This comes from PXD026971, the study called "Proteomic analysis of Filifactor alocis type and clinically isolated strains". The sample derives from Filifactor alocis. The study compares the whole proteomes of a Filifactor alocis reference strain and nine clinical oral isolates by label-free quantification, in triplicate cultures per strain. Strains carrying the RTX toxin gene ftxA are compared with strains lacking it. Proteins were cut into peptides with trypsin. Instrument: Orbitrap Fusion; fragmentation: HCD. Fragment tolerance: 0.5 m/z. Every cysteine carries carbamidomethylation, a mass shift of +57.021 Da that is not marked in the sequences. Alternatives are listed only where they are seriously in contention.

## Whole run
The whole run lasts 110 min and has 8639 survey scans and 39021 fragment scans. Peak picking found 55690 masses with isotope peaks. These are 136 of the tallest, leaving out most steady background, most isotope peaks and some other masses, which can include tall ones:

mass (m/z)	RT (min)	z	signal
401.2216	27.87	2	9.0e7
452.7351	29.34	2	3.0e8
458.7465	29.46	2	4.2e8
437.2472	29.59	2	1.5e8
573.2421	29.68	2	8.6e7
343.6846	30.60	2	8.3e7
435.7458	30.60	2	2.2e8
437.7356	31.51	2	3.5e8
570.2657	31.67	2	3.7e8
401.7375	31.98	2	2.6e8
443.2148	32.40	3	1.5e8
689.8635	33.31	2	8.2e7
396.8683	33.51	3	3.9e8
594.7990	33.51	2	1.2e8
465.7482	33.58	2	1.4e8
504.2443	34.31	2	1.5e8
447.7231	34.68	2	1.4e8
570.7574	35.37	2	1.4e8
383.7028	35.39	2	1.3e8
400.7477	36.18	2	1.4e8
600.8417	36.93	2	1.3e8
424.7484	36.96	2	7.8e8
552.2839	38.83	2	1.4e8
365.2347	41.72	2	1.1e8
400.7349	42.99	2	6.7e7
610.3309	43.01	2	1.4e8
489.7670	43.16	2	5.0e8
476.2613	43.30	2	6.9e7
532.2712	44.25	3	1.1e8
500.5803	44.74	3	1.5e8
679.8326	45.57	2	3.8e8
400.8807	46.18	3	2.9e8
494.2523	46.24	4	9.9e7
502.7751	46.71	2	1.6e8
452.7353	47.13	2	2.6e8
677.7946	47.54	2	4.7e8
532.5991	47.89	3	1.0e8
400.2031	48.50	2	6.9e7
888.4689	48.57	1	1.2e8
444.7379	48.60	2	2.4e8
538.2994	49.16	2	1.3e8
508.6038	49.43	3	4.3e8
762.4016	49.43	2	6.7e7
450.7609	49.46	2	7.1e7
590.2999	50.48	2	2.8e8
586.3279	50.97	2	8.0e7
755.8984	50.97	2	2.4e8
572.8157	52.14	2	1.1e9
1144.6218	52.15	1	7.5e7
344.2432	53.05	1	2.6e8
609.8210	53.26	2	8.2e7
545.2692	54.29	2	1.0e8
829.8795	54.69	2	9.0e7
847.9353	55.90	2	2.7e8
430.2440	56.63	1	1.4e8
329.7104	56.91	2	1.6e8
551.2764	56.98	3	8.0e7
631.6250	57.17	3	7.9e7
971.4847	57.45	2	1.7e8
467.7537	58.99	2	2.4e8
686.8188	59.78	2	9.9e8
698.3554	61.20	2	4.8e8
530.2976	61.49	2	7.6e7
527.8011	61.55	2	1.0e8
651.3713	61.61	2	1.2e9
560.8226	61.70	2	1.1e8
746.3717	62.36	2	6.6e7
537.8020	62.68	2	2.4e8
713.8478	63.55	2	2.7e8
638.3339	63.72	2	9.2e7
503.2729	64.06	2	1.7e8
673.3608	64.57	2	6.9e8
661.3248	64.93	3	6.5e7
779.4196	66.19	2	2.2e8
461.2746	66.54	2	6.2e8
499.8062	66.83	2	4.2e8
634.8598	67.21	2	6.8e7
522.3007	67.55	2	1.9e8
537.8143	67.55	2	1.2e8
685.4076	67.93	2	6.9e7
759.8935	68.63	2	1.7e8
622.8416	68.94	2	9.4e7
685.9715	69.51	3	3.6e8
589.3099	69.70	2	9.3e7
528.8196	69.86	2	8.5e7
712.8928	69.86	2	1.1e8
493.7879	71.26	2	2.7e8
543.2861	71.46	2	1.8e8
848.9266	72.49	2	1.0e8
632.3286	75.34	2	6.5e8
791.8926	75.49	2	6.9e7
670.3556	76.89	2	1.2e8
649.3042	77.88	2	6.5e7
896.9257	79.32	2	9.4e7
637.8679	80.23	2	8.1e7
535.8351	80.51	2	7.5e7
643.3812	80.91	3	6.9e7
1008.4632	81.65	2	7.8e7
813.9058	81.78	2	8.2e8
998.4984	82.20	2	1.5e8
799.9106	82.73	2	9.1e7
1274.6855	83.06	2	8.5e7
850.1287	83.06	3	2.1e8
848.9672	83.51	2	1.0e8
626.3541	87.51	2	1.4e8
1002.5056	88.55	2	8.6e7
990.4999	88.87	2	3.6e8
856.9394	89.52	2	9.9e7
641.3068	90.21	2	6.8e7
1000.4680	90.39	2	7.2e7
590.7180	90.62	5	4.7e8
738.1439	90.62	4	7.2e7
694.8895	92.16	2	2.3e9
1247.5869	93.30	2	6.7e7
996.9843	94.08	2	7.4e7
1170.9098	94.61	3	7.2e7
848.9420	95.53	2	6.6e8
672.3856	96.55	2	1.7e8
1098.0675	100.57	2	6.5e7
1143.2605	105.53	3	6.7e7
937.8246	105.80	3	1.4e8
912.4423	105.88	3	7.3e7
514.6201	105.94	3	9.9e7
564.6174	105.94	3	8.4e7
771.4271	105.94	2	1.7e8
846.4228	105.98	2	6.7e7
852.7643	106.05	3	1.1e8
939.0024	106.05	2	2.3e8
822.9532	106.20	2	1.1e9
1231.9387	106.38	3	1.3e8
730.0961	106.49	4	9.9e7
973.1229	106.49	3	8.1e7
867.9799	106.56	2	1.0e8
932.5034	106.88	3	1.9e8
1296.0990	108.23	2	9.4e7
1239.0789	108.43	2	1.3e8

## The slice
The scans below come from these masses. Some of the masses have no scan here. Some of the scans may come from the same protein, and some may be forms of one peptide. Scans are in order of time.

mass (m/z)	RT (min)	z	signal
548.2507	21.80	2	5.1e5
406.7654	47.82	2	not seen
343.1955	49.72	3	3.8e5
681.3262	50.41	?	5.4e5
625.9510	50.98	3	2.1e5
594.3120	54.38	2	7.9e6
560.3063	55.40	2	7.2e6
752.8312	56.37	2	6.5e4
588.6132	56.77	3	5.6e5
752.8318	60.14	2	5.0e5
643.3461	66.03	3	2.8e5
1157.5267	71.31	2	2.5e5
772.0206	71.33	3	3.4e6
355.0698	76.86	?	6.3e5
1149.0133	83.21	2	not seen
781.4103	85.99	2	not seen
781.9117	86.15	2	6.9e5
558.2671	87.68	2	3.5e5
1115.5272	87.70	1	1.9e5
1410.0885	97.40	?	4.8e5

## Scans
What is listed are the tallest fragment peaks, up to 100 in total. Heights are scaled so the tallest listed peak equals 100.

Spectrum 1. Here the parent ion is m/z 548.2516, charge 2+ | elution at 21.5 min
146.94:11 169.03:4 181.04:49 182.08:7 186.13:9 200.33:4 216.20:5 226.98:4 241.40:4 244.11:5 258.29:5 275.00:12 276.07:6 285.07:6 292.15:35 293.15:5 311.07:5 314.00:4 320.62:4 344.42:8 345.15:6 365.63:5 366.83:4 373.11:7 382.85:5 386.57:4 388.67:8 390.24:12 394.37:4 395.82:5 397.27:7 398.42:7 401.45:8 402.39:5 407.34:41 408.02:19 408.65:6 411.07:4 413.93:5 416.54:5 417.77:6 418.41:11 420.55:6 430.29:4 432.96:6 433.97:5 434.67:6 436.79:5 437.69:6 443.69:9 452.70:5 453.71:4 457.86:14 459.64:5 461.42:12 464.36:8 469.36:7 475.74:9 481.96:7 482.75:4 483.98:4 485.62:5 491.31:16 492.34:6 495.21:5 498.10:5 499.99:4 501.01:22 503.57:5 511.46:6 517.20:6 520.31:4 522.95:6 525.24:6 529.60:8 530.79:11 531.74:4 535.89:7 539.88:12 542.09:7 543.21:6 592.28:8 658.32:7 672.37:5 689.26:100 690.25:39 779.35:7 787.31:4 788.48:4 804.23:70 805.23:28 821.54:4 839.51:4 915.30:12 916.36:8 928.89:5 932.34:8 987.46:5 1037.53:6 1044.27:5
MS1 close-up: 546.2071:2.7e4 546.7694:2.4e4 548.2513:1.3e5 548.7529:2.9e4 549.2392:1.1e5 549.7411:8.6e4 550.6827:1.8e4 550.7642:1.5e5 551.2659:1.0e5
Annotation: y1 +K 146.94; y3 +NE 390.24; y4 +T 491.31; y5 +T 592.28; y6 +P 689.26; y7 +D 804.23; b2 +YQ 292.15; b3 +D 407.34; y6-NH3 672.37; y7-NH3 787.31; y8-H2O++ 457.86; b2-NH3 275.00; y8 or b8-NH3 932.34; y4 iso1 492.34; y6 iso1 690.25; y7 iso1 805.23
Candidate: YQDPTTNEK [firm, 99%]
Source protein: Glycine--tRNA ligase (glyQS, D6GQM0)

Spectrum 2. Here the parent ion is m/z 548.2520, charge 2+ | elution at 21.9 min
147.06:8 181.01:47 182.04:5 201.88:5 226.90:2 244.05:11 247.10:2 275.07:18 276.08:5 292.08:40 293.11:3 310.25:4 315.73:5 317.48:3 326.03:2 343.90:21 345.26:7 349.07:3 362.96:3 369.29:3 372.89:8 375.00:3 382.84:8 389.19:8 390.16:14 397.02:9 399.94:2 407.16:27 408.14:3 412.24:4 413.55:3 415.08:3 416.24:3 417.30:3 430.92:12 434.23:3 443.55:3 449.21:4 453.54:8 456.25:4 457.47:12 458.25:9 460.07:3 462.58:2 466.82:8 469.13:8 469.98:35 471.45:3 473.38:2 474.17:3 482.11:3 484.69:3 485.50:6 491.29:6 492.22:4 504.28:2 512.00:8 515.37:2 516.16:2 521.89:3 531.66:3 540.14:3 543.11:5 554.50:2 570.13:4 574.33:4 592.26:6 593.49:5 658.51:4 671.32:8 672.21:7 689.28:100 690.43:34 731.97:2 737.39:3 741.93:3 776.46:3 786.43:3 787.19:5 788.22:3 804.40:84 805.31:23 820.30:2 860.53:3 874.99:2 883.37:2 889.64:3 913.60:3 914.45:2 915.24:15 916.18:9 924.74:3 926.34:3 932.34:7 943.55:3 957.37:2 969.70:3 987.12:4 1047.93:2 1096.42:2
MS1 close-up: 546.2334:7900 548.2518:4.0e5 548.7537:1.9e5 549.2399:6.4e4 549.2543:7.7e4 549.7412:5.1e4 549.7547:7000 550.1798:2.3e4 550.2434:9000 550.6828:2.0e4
The same precursor as scan 1 and at about the same time. The peaks in common include that scan's b2, b3, y1, y3, y4, y5, y6 and y7.
Annotation: y1 +K 147.06; y2 +E 276.08; y3 +N 390.16; y4 +T 491.29; y5 +T 592.26; y6 +P 689.28; y7 +D 804.40; y8++ +Q 466.82; b2 +YQ 292.08; b3 +D 407.16; b4 +P 504.28; b7 +TTN 820.30; y4-NH3 474.17; y5-H2O 574.33; y6-H2O 671.32; b2-NH3 275.07; b3-H2O 389.19; b3 iso1 408.14; y6 iso1 690.43; y7 iso1 805.31
Candidate: YQDPTTNEK [firm, 99%]
Source protein: Glycine--tRNA ligase (glyQS, D6GQM0)

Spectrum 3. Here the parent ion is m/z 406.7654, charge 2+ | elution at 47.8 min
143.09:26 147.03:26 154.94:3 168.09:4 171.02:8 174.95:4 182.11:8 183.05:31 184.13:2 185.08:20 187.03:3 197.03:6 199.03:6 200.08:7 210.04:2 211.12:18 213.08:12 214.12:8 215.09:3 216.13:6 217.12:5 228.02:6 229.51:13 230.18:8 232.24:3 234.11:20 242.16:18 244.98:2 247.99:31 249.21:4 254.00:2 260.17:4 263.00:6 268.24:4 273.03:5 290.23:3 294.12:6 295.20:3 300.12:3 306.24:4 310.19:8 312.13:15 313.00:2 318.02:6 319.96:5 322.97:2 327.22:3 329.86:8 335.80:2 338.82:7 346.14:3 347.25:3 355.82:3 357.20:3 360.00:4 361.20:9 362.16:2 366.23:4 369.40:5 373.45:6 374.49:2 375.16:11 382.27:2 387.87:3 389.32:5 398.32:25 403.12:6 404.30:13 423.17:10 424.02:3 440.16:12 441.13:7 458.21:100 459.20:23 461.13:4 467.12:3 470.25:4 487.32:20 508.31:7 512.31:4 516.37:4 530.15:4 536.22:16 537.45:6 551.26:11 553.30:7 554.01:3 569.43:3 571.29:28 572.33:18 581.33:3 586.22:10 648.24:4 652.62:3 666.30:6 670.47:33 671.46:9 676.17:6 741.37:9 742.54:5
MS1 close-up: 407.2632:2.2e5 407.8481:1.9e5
Annotation: y1 +K 147.03; y2 +T 247.99; y3 +L 361.20; y4 +P 458.21; y4++ 229.51; y5 +L 571.29; y6 +V 670.47; y7 +A 741.37; b2 +AA 143.09; b3 +V 242.16; b7 666.30; y4-H2O 440.16; y3 iso1 362.16; y4 iso1 459.20; y6 iso1 671.46; y7 iso1 742.54
Candidate: AAVLPLTK [firm, 99%]
Source protein: Glycine--tRNA ligase (glyQS, D6GQM0)

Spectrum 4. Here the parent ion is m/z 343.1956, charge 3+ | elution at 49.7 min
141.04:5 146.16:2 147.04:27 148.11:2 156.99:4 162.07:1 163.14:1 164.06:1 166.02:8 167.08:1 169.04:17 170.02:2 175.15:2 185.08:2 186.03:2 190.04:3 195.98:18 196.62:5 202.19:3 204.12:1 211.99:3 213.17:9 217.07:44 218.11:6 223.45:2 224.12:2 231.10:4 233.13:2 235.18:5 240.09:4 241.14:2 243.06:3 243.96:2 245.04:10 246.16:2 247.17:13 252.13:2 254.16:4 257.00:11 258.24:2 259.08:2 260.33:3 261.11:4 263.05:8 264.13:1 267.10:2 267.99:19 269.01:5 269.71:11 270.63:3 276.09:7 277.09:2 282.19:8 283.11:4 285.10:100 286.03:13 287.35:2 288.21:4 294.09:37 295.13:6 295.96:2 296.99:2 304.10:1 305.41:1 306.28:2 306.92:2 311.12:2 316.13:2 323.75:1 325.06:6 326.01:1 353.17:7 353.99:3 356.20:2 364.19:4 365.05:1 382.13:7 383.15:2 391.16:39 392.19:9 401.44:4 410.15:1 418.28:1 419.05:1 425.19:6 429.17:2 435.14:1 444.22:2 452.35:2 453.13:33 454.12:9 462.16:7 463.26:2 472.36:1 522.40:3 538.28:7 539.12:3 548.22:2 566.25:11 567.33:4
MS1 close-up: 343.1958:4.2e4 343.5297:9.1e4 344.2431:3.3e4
Annotation: y1 +K 147.04; y2 +F 294.09; y3 +P 391.16; y3++ 195.98; y4 +A 462.16; b2 +FH 285.10; b3 +P 382.13; b4 +A 453.13; b5 +L 566.25; a2 257.00; b3 iso1 383.15; y3 iso1 392.19; b4 iso1 454.12; y4 iso1 463.26; b5 iso1 567.33
Candidate: FHPALAPFK [firm, 99%]
Source protein: Glycine--tRNA ligase (glyQS, D6GQM0)

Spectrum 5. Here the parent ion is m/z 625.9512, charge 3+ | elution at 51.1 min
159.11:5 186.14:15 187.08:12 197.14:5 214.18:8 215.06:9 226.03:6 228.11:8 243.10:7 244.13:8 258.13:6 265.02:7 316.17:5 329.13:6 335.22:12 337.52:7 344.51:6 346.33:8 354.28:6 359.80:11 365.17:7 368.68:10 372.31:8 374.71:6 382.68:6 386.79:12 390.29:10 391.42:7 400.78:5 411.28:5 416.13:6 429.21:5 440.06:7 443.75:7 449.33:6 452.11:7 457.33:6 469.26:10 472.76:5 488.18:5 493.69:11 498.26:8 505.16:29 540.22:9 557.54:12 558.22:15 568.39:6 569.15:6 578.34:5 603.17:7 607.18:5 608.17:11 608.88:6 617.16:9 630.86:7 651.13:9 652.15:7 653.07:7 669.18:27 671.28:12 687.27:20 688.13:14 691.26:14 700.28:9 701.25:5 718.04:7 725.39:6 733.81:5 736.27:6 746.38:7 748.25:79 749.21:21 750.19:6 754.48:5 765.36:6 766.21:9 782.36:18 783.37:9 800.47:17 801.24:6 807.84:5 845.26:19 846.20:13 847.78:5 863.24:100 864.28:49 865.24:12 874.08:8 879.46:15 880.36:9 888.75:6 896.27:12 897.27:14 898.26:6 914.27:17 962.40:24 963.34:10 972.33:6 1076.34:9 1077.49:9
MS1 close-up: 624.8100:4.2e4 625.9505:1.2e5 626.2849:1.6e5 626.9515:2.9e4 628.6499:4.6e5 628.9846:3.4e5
Annotation: y3 +NEK 390.29; y4 +D 505.16; y5 +W 691.26; y6 +G 748.25; y7 +D 863.24; y8 +V 962.40; y9 +N 1076.34; b2 +EN 244.13; b4 +KG 429.21; b4++ 215.06; b5 +E 558.22; b6 +E 687.27; b8 +IN 914.27; y2-H2O 258.13; y4-NH3 488.18; y7-H2O 845.26; b2-H2O 226.03; b5-H2O 540.22; b6-H2O 669.18; b7-H2O 782.36; b9-H2O++ 498.26; immonium W 159.11; y6 iso1 749.21; b7-H2O iso1 783.37; y7 iso1 864.28; y8 iso1 963.34
Candidate: ENKGEEINVDGWDNEK [firm, 99%]
Source protein: Glycine--tRNA ligase (glyQS, D6GQM0)

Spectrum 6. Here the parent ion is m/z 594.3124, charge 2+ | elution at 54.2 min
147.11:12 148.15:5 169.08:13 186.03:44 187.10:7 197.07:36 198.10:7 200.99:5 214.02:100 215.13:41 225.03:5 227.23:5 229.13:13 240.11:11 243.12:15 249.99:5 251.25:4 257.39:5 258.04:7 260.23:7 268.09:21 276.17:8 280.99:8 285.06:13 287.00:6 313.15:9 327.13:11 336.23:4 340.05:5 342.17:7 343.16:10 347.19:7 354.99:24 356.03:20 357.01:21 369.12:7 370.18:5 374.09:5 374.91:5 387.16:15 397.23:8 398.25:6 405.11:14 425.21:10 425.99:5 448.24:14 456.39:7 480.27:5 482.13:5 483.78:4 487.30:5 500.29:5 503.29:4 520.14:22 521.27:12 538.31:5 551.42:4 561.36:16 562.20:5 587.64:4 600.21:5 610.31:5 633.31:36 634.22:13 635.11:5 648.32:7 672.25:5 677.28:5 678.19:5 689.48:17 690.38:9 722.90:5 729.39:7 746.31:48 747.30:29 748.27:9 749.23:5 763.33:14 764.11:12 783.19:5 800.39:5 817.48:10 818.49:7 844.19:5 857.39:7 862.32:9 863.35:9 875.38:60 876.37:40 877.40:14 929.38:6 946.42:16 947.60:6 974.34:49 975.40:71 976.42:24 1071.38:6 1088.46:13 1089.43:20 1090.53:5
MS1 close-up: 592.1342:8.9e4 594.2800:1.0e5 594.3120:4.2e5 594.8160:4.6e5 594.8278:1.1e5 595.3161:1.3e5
Annotation: y1 +K 147.11; y2 +E 276.17; y3 +E 405.11; y4 +D 520.14; y5 +I 633.31; y6 +I 746.31; y7 +E 875.38; y8 +V 974.34; y9 +N 1088.46; b2 +VN 214.02; b3 +V 313.15; y2-H2O 258.04; y3-H2O 387.16; y6-NH3 729.39; y7-H2O 857.39; b2-NH3 197.07; b4-NH3 425.21; b5-NH3 538.31; a2 186.03; a3 285.06; y5 iso1 634.22; y6 iso1 747.30; y7 iso1 876.37
Candidate: VNVEIIDEEK [firm, 99%]
Source protein: Glutaredoxin (HMPREF0389_01411, D6GTH3)

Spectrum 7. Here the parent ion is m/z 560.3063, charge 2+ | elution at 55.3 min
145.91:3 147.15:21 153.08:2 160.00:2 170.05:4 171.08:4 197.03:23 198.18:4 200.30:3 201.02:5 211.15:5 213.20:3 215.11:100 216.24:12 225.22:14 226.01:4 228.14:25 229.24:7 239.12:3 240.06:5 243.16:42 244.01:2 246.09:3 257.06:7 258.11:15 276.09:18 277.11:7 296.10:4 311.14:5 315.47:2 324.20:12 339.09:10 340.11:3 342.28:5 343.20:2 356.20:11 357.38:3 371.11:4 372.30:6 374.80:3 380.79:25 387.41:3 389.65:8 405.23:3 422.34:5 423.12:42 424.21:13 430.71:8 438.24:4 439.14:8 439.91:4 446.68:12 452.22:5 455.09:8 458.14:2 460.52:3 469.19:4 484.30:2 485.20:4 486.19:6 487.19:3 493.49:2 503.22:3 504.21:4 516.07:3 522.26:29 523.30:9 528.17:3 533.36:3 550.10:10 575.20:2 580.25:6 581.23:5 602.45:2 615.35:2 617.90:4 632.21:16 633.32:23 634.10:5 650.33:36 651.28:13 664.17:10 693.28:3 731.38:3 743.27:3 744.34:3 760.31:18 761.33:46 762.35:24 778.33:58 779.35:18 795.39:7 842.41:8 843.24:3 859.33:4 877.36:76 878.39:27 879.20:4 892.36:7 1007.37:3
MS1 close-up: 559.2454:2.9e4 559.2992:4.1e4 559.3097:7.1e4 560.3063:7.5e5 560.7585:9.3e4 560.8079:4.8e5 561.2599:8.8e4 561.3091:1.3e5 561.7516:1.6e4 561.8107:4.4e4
Annotation: y1 +K 147.15; y2 +E 276.09; y3 +F 423.12; y4 +V 522.26; y5 +Q 650.33; y6 +Q 778.33; y7 +V 877.36; b2 +EI 243.16; b3 +V 342.28; y2-H2O 258.11; y4-H2O 504.21; y5-H2O 632.21; y5-NH3 633.32; y6-H2O 760.31; y6-NH3 761.33; y6-H2O++ 380.79; b2-H2O 225.22; b3-H2O 324.20; b4-H2O 452.22; b5-H2O 580.25; a2 215.11; y3 iso1 424.21; y4 iso1 523.30; y5 iso1 651.28; y6-NH3 iso1 762.35; y6 iso1 779.35; y7 iso1 878.39
Candidate: EIVQQVFEK [firm, 99%]
Source protein: Glutaredoxin (HMPREF0389_01411, D6GTH3)

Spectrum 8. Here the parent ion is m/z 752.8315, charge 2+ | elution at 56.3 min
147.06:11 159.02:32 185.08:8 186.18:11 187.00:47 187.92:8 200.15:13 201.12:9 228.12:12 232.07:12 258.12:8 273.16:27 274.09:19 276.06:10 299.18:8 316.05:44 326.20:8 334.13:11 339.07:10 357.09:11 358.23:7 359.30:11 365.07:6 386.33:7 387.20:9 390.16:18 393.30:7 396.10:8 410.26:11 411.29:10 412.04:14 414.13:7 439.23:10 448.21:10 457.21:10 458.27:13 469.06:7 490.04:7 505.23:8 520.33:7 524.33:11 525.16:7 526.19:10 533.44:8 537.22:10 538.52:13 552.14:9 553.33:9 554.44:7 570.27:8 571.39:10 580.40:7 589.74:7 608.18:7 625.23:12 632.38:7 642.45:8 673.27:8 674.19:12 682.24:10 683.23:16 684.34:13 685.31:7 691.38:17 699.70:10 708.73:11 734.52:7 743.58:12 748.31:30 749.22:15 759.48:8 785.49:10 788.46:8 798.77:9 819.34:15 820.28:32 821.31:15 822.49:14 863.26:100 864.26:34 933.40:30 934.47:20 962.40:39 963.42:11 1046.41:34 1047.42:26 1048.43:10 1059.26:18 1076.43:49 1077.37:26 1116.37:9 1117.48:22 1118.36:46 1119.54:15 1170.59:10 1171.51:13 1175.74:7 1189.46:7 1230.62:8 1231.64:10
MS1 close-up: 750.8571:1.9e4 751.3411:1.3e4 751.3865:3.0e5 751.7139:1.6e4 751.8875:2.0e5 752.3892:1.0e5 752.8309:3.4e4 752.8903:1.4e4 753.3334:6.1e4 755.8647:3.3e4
Against scan 5, the neutral mass is about 371.18 Da lighter. Shared peaks include that scan's y3, y4, y5, y6, y7, y8 and y9. Moved by the same mass: that scan's b5 to 187.00 (b2 here), b6 to 316.05 (b3 here).
Annotation: y1 +K 147.06; y2 +E 276.06; y3 +N 390.16; y4 +D 505.23; y5 +W 691.38; y6 +G 748.31; y7 +D 863.26; y8 +V 962.40; y9 +N 1076.43; y10 +I 1189.46; b2 +GE 187.00; b3 +E 316.05; y2-H2O 258.12; y5-H2O 673.27; y10-H2O 1171.51; b5-NH3 526.19; b6-NH3 625.23; y6 iso1 749.22; y7 iso1 864.26; y8 iso1 963.42; y9 iso1 1077.37
Candidate: GEEINVDGWDNEK [firm, 99%]
Source protein: Glycine--tRNA ligase (glyQS, D6GQM0)

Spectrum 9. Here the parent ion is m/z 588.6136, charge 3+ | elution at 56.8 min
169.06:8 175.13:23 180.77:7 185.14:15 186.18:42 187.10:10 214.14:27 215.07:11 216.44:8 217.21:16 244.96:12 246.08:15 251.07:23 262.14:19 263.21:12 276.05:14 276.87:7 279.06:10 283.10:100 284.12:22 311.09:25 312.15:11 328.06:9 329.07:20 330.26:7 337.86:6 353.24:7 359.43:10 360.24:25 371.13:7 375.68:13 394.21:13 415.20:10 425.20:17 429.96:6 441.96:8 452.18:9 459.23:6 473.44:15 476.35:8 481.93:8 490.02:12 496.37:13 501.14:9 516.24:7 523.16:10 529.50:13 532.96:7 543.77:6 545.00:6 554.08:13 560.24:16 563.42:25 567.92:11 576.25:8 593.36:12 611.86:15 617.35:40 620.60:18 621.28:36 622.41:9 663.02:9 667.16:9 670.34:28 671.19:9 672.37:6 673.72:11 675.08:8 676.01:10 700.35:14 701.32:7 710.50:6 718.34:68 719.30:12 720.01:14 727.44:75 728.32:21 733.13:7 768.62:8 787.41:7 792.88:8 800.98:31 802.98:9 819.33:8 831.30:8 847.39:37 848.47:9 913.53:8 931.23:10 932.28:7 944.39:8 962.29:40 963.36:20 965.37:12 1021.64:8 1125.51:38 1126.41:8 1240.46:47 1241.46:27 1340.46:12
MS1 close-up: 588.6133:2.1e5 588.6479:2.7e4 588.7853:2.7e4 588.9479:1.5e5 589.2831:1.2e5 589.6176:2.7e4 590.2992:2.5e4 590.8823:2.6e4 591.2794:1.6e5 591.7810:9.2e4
Annotation: y1 +R 175.13; y3 +GK 360.24; y3++ 180.77; y5 +SI 560.24; y6 +G 617.35; y7 +T 718.34; y8 +E 847.39; y9 +D 962.29; y9++ 481.93; y10 +Y 1125.51; y10++ 563.42; y11 +D 1240.46; y11++ 621.28; y12++ +V 670.34; y13++ +N 727.44; y14++ +F 800.98; b2 +YF 311.09; b3 +N 425.20; b7++ 459.23; a2 283.10; y7 iso1 719.30; y8 iso1 848.47; y9 iso1 963.36; y10 iso1 1126.41; y11 iso1 1241.46
Candidate: YFNVDYDETGSIGKR [firm, 99%]
Source protein: Glycine--tRNA ligase (glyQS, D6GQM0)

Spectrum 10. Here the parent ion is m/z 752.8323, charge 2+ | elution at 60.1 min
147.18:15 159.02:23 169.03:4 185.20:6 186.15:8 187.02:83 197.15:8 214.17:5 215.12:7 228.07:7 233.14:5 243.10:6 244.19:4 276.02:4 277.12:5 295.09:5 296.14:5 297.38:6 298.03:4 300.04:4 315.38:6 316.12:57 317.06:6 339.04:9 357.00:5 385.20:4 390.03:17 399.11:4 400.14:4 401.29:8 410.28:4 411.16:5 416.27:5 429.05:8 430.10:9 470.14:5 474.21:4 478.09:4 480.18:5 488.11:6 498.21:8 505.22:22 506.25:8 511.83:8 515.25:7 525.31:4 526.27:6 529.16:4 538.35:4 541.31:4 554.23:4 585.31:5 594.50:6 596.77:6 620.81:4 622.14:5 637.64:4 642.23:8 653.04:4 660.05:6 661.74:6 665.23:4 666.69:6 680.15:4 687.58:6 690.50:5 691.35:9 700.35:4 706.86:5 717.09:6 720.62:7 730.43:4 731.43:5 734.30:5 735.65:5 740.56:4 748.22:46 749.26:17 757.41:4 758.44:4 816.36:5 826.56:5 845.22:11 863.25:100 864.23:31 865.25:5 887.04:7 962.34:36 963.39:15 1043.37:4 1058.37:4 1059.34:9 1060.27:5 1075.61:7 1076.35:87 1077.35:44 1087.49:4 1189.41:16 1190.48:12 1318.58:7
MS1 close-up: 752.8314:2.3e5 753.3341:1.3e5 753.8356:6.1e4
Same precursor as scan 8, but 4 min later. Recurring here: that scan's y3, y4, y5, y6, y7, y8, y9 and y10.
Annotation: y1 +K 147.18; y2 +E 276.02; y3 +N 390.03; y4 +D 505.22; y5 +W 691.35; y6 +G 748.22; y7 +D 863.25; y8 +V 962.34; y9 +N 1076.35; y10 +I 1189.41; y11 +E 1318.58; b2 +GE 187.02; b3 +E 316.12; b4 +I 429.05; b6 +NV 642.23; b7 +D 757.41; y4-NH3 488.11; y7-H2O 845.22; y9-H2O 1058.37; y9-NH3 1059.34; b2-H2O 169.03; b3-H2O 298.03; b4-H2O 411.16; b5-NH3 526.27; a5 515.25; y4 iso1 506.25; y6 iso1 749.26; y7 iso1 864.23; y8 iso1 963.39; y9-NH3 iso1 1060.27; y9 iso1 1077.35; y10 iso1 1190.48
Candidate: GEEINVDGWDNEK [firm, 99%]
Source protein: Glycine--tRNA ligase (glyQS, D6GQM0)

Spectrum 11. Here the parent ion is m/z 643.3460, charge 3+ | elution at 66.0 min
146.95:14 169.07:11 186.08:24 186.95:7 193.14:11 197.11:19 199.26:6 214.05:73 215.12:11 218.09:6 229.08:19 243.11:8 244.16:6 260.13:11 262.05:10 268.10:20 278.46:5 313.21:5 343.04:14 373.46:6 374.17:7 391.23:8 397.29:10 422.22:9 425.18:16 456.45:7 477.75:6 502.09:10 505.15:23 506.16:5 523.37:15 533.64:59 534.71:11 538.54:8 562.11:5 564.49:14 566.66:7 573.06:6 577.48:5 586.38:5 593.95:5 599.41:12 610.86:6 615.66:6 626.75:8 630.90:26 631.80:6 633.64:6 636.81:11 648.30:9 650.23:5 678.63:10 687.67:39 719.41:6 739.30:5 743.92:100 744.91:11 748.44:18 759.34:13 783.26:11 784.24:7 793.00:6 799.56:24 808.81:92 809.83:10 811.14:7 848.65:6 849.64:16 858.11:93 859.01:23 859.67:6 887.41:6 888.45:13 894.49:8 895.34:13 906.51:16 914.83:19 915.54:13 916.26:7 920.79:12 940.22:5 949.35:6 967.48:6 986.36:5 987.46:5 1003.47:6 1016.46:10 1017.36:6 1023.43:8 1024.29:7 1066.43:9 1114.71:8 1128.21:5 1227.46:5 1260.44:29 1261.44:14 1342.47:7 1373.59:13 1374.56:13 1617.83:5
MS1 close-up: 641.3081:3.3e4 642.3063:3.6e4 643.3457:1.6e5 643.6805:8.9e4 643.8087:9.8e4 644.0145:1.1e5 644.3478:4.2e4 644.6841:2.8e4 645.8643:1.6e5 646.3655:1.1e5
Compared with scan 6, the neutral mass is about 740.41 Da heavier. Shared peaks include scan 6's b2, b3 and y1. Moved by the same mass: scan 6's y2 to 1016.46 (y8 here), y4 to 1260.44 (y10 here), y5 to 1373.59 (y11 here).
Annotation: y1 +K 146.95; y2 +L 260.13; y4 +EL 502.09; y6 +QE 759.34; y7 +K 887.41; y8 +E 1016.46; y9++ +E 573.06; y10 +D 1260.44; y10++ 630.90; y11 +I 1373.59; y11++ 687.67; y12++ +I 743.92; y13++ +E 808.81; y14++ +V 858.11; y15++ +N 914.83; b2 +VN 214.05; b3 +V 313.21; b7 783.26; y2-NH3 243.11; b6-H2O 650.23; b9-H2O 1023.43; a2 186.08; b7 iso1 784.24; y8 iso1 1017.36; y10 iso1 1261.44; y11 iso1 1374.56
Candidate: VNVEIIDEEKQEELLK [firm, 99%]
Source protein: Glutaredoxin (HMPREF0389_01411, D6GTH3)

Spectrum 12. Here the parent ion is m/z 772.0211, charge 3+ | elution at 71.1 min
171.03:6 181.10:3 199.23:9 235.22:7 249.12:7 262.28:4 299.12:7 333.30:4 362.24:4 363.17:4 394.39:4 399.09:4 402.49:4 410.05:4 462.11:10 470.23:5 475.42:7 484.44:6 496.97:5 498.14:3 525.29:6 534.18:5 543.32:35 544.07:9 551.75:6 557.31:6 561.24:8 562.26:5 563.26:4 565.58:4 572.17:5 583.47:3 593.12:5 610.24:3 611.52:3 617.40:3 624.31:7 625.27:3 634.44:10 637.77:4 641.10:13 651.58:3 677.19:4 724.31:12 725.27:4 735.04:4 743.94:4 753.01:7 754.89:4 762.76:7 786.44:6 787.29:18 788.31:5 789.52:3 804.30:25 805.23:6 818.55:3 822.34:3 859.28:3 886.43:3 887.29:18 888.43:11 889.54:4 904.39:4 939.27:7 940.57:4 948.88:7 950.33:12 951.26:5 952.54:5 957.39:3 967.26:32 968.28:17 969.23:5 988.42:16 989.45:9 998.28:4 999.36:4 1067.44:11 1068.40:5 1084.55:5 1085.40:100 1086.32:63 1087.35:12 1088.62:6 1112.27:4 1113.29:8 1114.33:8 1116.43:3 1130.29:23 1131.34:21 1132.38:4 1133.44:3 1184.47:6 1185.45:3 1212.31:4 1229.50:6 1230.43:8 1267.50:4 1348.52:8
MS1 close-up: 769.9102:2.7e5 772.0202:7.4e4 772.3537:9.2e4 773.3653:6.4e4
Annotation: y4 462.11; y5 +V 561.24; y6 +Y 724.31; y7 +Y 887.29; y8 +T 988.42; y9 +P 1085.40; y9++ 543.32; y10 +V 1184.47; b5 641.10; b6 +Y 804.30; b7 +Y 967.26; b8 +Y 1130.29; b9 +V 1229.50; y5-NH3 544.07; y9-H2O 1067.44; b7-NH3 950.33; b8-NH3 1113.29; y6 iso1 725.27; b6 iso1 805.23; y7 iso1 888.43; b7-NH3 iso1 951.26; b7 iso1 968.28; y8 iso1 989.45; y9-H2O iso1 1068.40; y9 iso1 1086.32; y10 iso1 1185.45
Candidate: QHNFNYYYVPTYYVEGEK [firm, 99%]
Source protein: Glutaredoxin (HMPREF0389_01411, D6GTH3)

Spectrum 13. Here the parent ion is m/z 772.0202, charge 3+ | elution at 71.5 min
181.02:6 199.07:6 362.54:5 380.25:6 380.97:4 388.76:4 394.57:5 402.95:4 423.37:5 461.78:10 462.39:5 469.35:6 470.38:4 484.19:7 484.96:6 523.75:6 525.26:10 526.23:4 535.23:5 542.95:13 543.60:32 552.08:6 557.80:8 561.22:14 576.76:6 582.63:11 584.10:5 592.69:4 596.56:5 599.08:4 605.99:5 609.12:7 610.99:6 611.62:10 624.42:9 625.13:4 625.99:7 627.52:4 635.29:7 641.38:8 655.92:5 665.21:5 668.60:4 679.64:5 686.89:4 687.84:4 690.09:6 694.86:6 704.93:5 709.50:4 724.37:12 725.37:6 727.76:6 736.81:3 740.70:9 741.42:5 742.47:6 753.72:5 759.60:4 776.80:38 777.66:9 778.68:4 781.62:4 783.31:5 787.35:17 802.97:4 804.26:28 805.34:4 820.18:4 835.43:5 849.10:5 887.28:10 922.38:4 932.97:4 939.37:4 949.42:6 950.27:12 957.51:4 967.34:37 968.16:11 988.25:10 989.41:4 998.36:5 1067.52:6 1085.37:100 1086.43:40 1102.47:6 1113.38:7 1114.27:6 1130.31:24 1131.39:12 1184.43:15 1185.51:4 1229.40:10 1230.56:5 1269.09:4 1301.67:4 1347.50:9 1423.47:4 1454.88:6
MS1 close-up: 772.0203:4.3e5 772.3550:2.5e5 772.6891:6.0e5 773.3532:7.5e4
Same precursor as scan 12 and at about the same time. Shared peaks include scan 12's b9, y5, y6, y7, y8, y9, y9++ and y10.
Annotation: y5 561.22; y6 +Y 724.37; y7 +Y 887.28; y8 +T 988.25; y9 +P 1085.37; y9++ 543.60; y10 +V 1184.43; y10++ 592.69; y11 +Y 1347.50; b6 804.26; b7 +Y 967.34; b8 +Y 1130.31; b9 +V 1229.40; b7-NH3 950.27; b12-NH3++ or b12-H2O++ 787.35; y6 iso1 725.37; b6 iso1 805.34; b7 iso1 968.16; y8 iso1 989.41; y9 iso1 1086.43; b8 iso1 1131.39; y10 iso1 1185.51; b9 iso1 1230.56
Candidate: QHNFNYYYVPTYYVEGEK [firm, 99%]
Source protein: Glutaredoxin (HMPREF0389_01411, D6GTH3)

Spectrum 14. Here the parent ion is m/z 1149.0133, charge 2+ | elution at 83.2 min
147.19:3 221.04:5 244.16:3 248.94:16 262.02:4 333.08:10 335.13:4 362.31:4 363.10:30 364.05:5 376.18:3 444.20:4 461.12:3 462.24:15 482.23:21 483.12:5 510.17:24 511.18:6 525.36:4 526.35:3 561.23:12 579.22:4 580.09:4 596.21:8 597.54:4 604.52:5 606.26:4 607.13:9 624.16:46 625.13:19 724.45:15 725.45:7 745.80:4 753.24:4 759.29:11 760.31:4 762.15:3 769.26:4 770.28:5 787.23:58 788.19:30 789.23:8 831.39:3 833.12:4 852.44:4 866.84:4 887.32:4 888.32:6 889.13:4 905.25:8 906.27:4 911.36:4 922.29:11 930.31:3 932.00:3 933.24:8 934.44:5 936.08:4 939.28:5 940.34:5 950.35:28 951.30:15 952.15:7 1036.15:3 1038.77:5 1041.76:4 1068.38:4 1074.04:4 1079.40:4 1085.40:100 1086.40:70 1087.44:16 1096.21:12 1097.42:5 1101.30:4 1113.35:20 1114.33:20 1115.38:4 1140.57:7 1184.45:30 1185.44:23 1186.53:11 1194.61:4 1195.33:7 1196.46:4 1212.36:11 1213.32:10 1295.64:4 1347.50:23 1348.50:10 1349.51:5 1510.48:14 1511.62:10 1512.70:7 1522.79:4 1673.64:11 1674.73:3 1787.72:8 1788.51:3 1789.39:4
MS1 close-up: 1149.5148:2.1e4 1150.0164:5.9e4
Against scan 13, the neutral mass is about 17.03 Da lighter. Recurring here: scan 13's y5, y6, y7, y9, y10 and y11. Shifted by that mass: scan 13's b6 to 787.23, b7 to 950.35, b8 to 1113.35, b9 to 1212.36.
Annotation: y3 +GEK 333.08; y4 +E 462.24; y5 +V 561.23; y6 +Y 724.45; y7 +Y 887.32; y9 +PT 1085.40; y10 +V 1184.45; y11 +Y 1347.50; y12 +Y 1510.48; y13 +Y 1673.64; y14 +N 1787.72; b2 +[-17.0265]-QH 248.94; b3 +N 363.10; b4 +F 510.17; b5 +N 624.16; b6 +Y 787.23; b7 +Y 950.35; b8 +Y 1113.35; b9 +V 1212.36; y4-H2O 444.20; y9-NH3 1068.38; b5-H2O 606.26; b5-NH3 607.13; b6-H2O 769.26; b6-NH3 770.28; b7-NH3 933.24; b8-NH3 1096.21; b9-NH3 1195.33; a2 221.04; a3 335.13; a4 482.23; a5 596.21; a6 759.29; a7 922.29; b3 iso1 364.05; b4 iso1 511.18; b5 iso1 625.13; y6 iso1 725.45; b6 iso1 788.19; b7 iso1 951.30; y9 iso1 1086.40; y10 iso1 1185.44; b9-NH3 iso1 1196.46; b9 iso1 1213.32; y11 iso1 1348.50; y12 iso1 1511.62; y13 iso1 1674.73
Candidate: [-17.0265]-QHNFNYYYVPTYYVEGEK [firm, 99%]
Source protein: Glutaredoxin (HMPREF0389_01411, D6GTH3)

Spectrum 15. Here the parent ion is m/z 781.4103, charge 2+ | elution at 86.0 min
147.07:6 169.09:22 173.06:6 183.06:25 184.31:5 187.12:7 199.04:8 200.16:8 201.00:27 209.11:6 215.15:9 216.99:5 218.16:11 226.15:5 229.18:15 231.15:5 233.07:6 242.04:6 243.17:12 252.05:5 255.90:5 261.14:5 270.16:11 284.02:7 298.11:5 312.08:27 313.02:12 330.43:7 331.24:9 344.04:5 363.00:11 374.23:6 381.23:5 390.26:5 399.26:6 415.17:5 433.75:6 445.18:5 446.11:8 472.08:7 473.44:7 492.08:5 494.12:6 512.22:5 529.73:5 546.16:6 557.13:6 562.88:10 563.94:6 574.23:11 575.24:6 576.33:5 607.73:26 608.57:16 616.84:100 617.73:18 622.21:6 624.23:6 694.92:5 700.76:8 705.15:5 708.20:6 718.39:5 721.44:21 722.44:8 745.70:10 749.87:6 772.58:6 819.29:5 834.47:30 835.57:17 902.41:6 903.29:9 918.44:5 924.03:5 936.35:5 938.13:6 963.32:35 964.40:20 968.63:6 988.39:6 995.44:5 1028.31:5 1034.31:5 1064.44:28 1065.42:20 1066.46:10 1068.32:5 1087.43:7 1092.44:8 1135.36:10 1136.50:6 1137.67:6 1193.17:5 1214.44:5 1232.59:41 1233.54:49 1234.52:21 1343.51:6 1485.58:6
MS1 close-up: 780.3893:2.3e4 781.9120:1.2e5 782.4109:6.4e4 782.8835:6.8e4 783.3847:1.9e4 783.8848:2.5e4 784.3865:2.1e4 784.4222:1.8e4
Annotation: y1 +K 147.07; y2 +A 218.16; y3 +L 331.24; y4 +D 446.11; y5 +Q 574.23; y6 +F 721.44; y7 +L 834.47; y8 +E 963.32; y9 +T 1064.44; y10 +A 1135.36; y11 +P 1232.59; y11++ 616.84; b2 +LS 201.00; b9 988.39; y5-NH3 557.13; y11-H2O++ 607.73; b2-H2O 183.06; b3-H2O 312.08; a2 173.06; a4 399.26; y6 iso1 722.44; y7 iso1 835.57; y8 iso1 964.40; y9 iso1 1065.42; y10 iso1 1136.50
Candidate: LSEPATELFQDLAK [firm, 99%]
Source protein: Glycine--tRNA ligase (glyQS, D6GQM0)

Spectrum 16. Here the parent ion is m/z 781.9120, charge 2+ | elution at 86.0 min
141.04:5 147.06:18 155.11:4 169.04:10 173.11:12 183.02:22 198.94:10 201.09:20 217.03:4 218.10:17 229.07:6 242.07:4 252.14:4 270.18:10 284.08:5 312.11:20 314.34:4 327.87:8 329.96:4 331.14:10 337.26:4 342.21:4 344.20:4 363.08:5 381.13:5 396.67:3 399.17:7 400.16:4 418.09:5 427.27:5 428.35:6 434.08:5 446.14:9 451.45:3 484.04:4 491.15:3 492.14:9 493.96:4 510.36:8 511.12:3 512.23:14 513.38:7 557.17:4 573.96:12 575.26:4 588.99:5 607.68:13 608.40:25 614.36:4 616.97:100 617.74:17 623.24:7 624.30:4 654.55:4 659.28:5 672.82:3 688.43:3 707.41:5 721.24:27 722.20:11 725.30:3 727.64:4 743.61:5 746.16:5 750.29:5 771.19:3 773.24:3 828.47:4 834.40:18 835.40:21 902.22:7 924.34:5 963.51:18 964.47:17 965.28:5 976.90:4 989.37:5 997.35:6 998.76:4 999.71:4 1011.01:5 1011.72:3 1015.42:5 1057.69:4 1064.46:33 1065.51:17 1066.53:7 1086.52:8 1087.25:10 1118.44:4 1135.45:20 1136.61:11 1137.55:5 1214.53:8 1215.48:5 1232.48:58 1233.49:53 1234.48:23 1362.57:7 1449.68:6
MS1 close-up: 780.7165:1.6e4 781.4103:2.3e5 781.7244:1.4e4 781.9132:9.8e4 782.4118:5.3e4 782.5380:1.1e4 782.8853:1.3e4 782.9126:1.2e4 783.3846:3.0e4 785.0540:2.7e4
Annotation: y1 +K 147.06; y2 +A 218.10; y3 +L 331.14; y4 +D 446.14; y5 +Q 573.96; y6 +F 721.24; y7 +L 834.40; y8 +E 963.51; y9 +T 1064.46; y10 +A 1135.45; y11 +P 1232.48; y11++ 616.97; b2 +LS 201.09; b3 +E 329.96; b4 +P 427.27; y5-NH3 557.17; y10-NH3 1118.44; b2-H2O 183.02; b3-H2O 312.11; a2 173.11; a4 399.17; y6 iso1 722.20; y9 iso1 1065.51; y10 iso1 1136.61; y11 iso1 1233.49
Candidate: LSEPATELFQDLAK picked at isotope +1 [firm, 99%]
Source protein: Glycine--tRNA ligase (glyQS, D6GQM0)

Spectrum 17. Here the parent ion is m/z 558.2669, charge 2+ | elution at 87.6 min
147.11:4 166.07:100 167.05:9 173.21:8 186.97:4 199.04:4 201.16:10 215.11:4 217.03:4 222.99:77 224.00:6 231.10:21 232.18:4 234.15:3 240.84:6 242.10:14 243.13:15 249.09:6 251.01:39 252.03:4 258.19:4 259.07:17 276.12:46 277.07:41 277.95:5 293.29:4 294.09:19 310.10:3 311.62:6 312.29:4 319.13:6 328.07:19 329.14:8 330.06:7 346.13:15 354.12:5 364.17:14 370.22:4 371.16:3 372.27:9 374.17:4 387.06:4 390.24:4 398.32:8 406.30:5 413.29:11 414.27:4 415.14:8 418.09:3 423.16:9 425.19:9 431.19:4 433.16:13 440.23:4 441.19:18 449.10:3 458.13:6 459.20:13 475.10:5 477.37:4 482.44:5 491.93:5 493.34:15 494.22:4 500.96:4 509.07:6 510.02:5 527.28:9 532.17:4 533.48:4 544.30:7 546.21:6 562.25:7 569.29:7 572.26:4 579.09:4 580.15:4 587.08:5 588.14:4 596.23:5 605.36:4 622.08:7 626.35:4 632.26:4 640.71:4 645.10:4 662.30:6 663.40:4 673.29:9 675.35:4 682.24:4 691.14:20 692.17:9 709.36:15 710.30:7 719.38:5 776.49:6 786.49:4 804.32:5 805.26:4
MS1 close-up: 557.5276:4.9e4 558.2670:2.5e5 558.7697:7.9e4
Annotation: y1 +F 166.07; y2 +Q 294.09; b2 +SY 251.01; b3 +I 364.17; b4 +E 493.34; b6 +ES 709.36; y2-H2O 276.12; b3-H2O 346.13; b6-H2O 691.14; b7-H2O 804.32; a2 222.99; b6-H2O iso1 692.17; b6 iso1 710.30
Candidate: SYIEESLQF [firm, 98%]
Source protein: Glycine--tRNA ligase (glyQS, D6GQM0)

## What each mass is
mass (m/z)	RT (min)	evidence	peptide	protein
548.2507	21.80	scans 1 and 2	YQDPTTNEK	glyQS
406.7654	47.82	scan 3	AAVLPLTK	glyQS
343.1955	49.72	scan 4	FHPALAPFK	glyQS
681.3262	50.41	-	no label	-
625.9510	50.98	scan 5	ENKGEEINVDGWDNEK	glyQS
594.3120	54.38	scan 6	VNVEIIDEEK	Glutaredoxin (D6GTH3)
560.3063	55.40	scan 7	EIVQQVFEK	Glutaredoxin (D6GTH3)
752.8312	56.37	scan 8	GEEINVDGWDNEK	glyQS
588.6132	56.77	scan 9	YFNVDYDETGSIGKR	glyQS
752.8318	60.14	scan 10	GEEINVDGWDNEK	glyQS
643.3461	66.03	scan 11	VNVEIIDEEKQEELLK	Glutaredoxin (D6GTH3)
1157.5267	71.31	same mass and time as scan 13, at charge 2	QHNFNYYYVPTYYVEGEK	Glutaredoxin (D6GTH3)
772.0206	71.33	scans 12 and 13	QHNFNYYYVPTYYVEGEK	Glutaredoxin (D6GTH3)
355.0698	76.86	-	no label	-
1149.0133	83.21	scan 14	[-17.0265]-QHNFNYYYVPTYYVEGEK	Glutaredoxin (D6GTH3)
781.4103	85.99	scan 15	LSEPATELFQDLAK	glyQS
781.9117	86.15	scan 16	LSEPATELFQDLAK picked at isotope +1	glyQS
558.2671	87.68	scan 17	SYIEESLQF	glyQS
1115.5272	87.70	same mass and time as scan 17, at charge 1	SYIEESLQF	glyQS
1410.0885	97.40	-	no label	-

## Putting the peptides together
- Scans 1, 2, 3, 4, 5, 8, 9, 10, 15, 16 and 17: 8 peptides of Glycine--tRNA ligase (glyQS, D6GQM0). These scans cover residues 111-126, 316-324, 364-380, 382-410 and 455-463 of its 463 residues.
- Scans 6, 7, 11, 12, 13 and 14: 4 peptides of Glutaredoxin (HMPREF0389_01411, D6GTH3). These scans cover residues 35-68 and 77-85 of its 89 residues.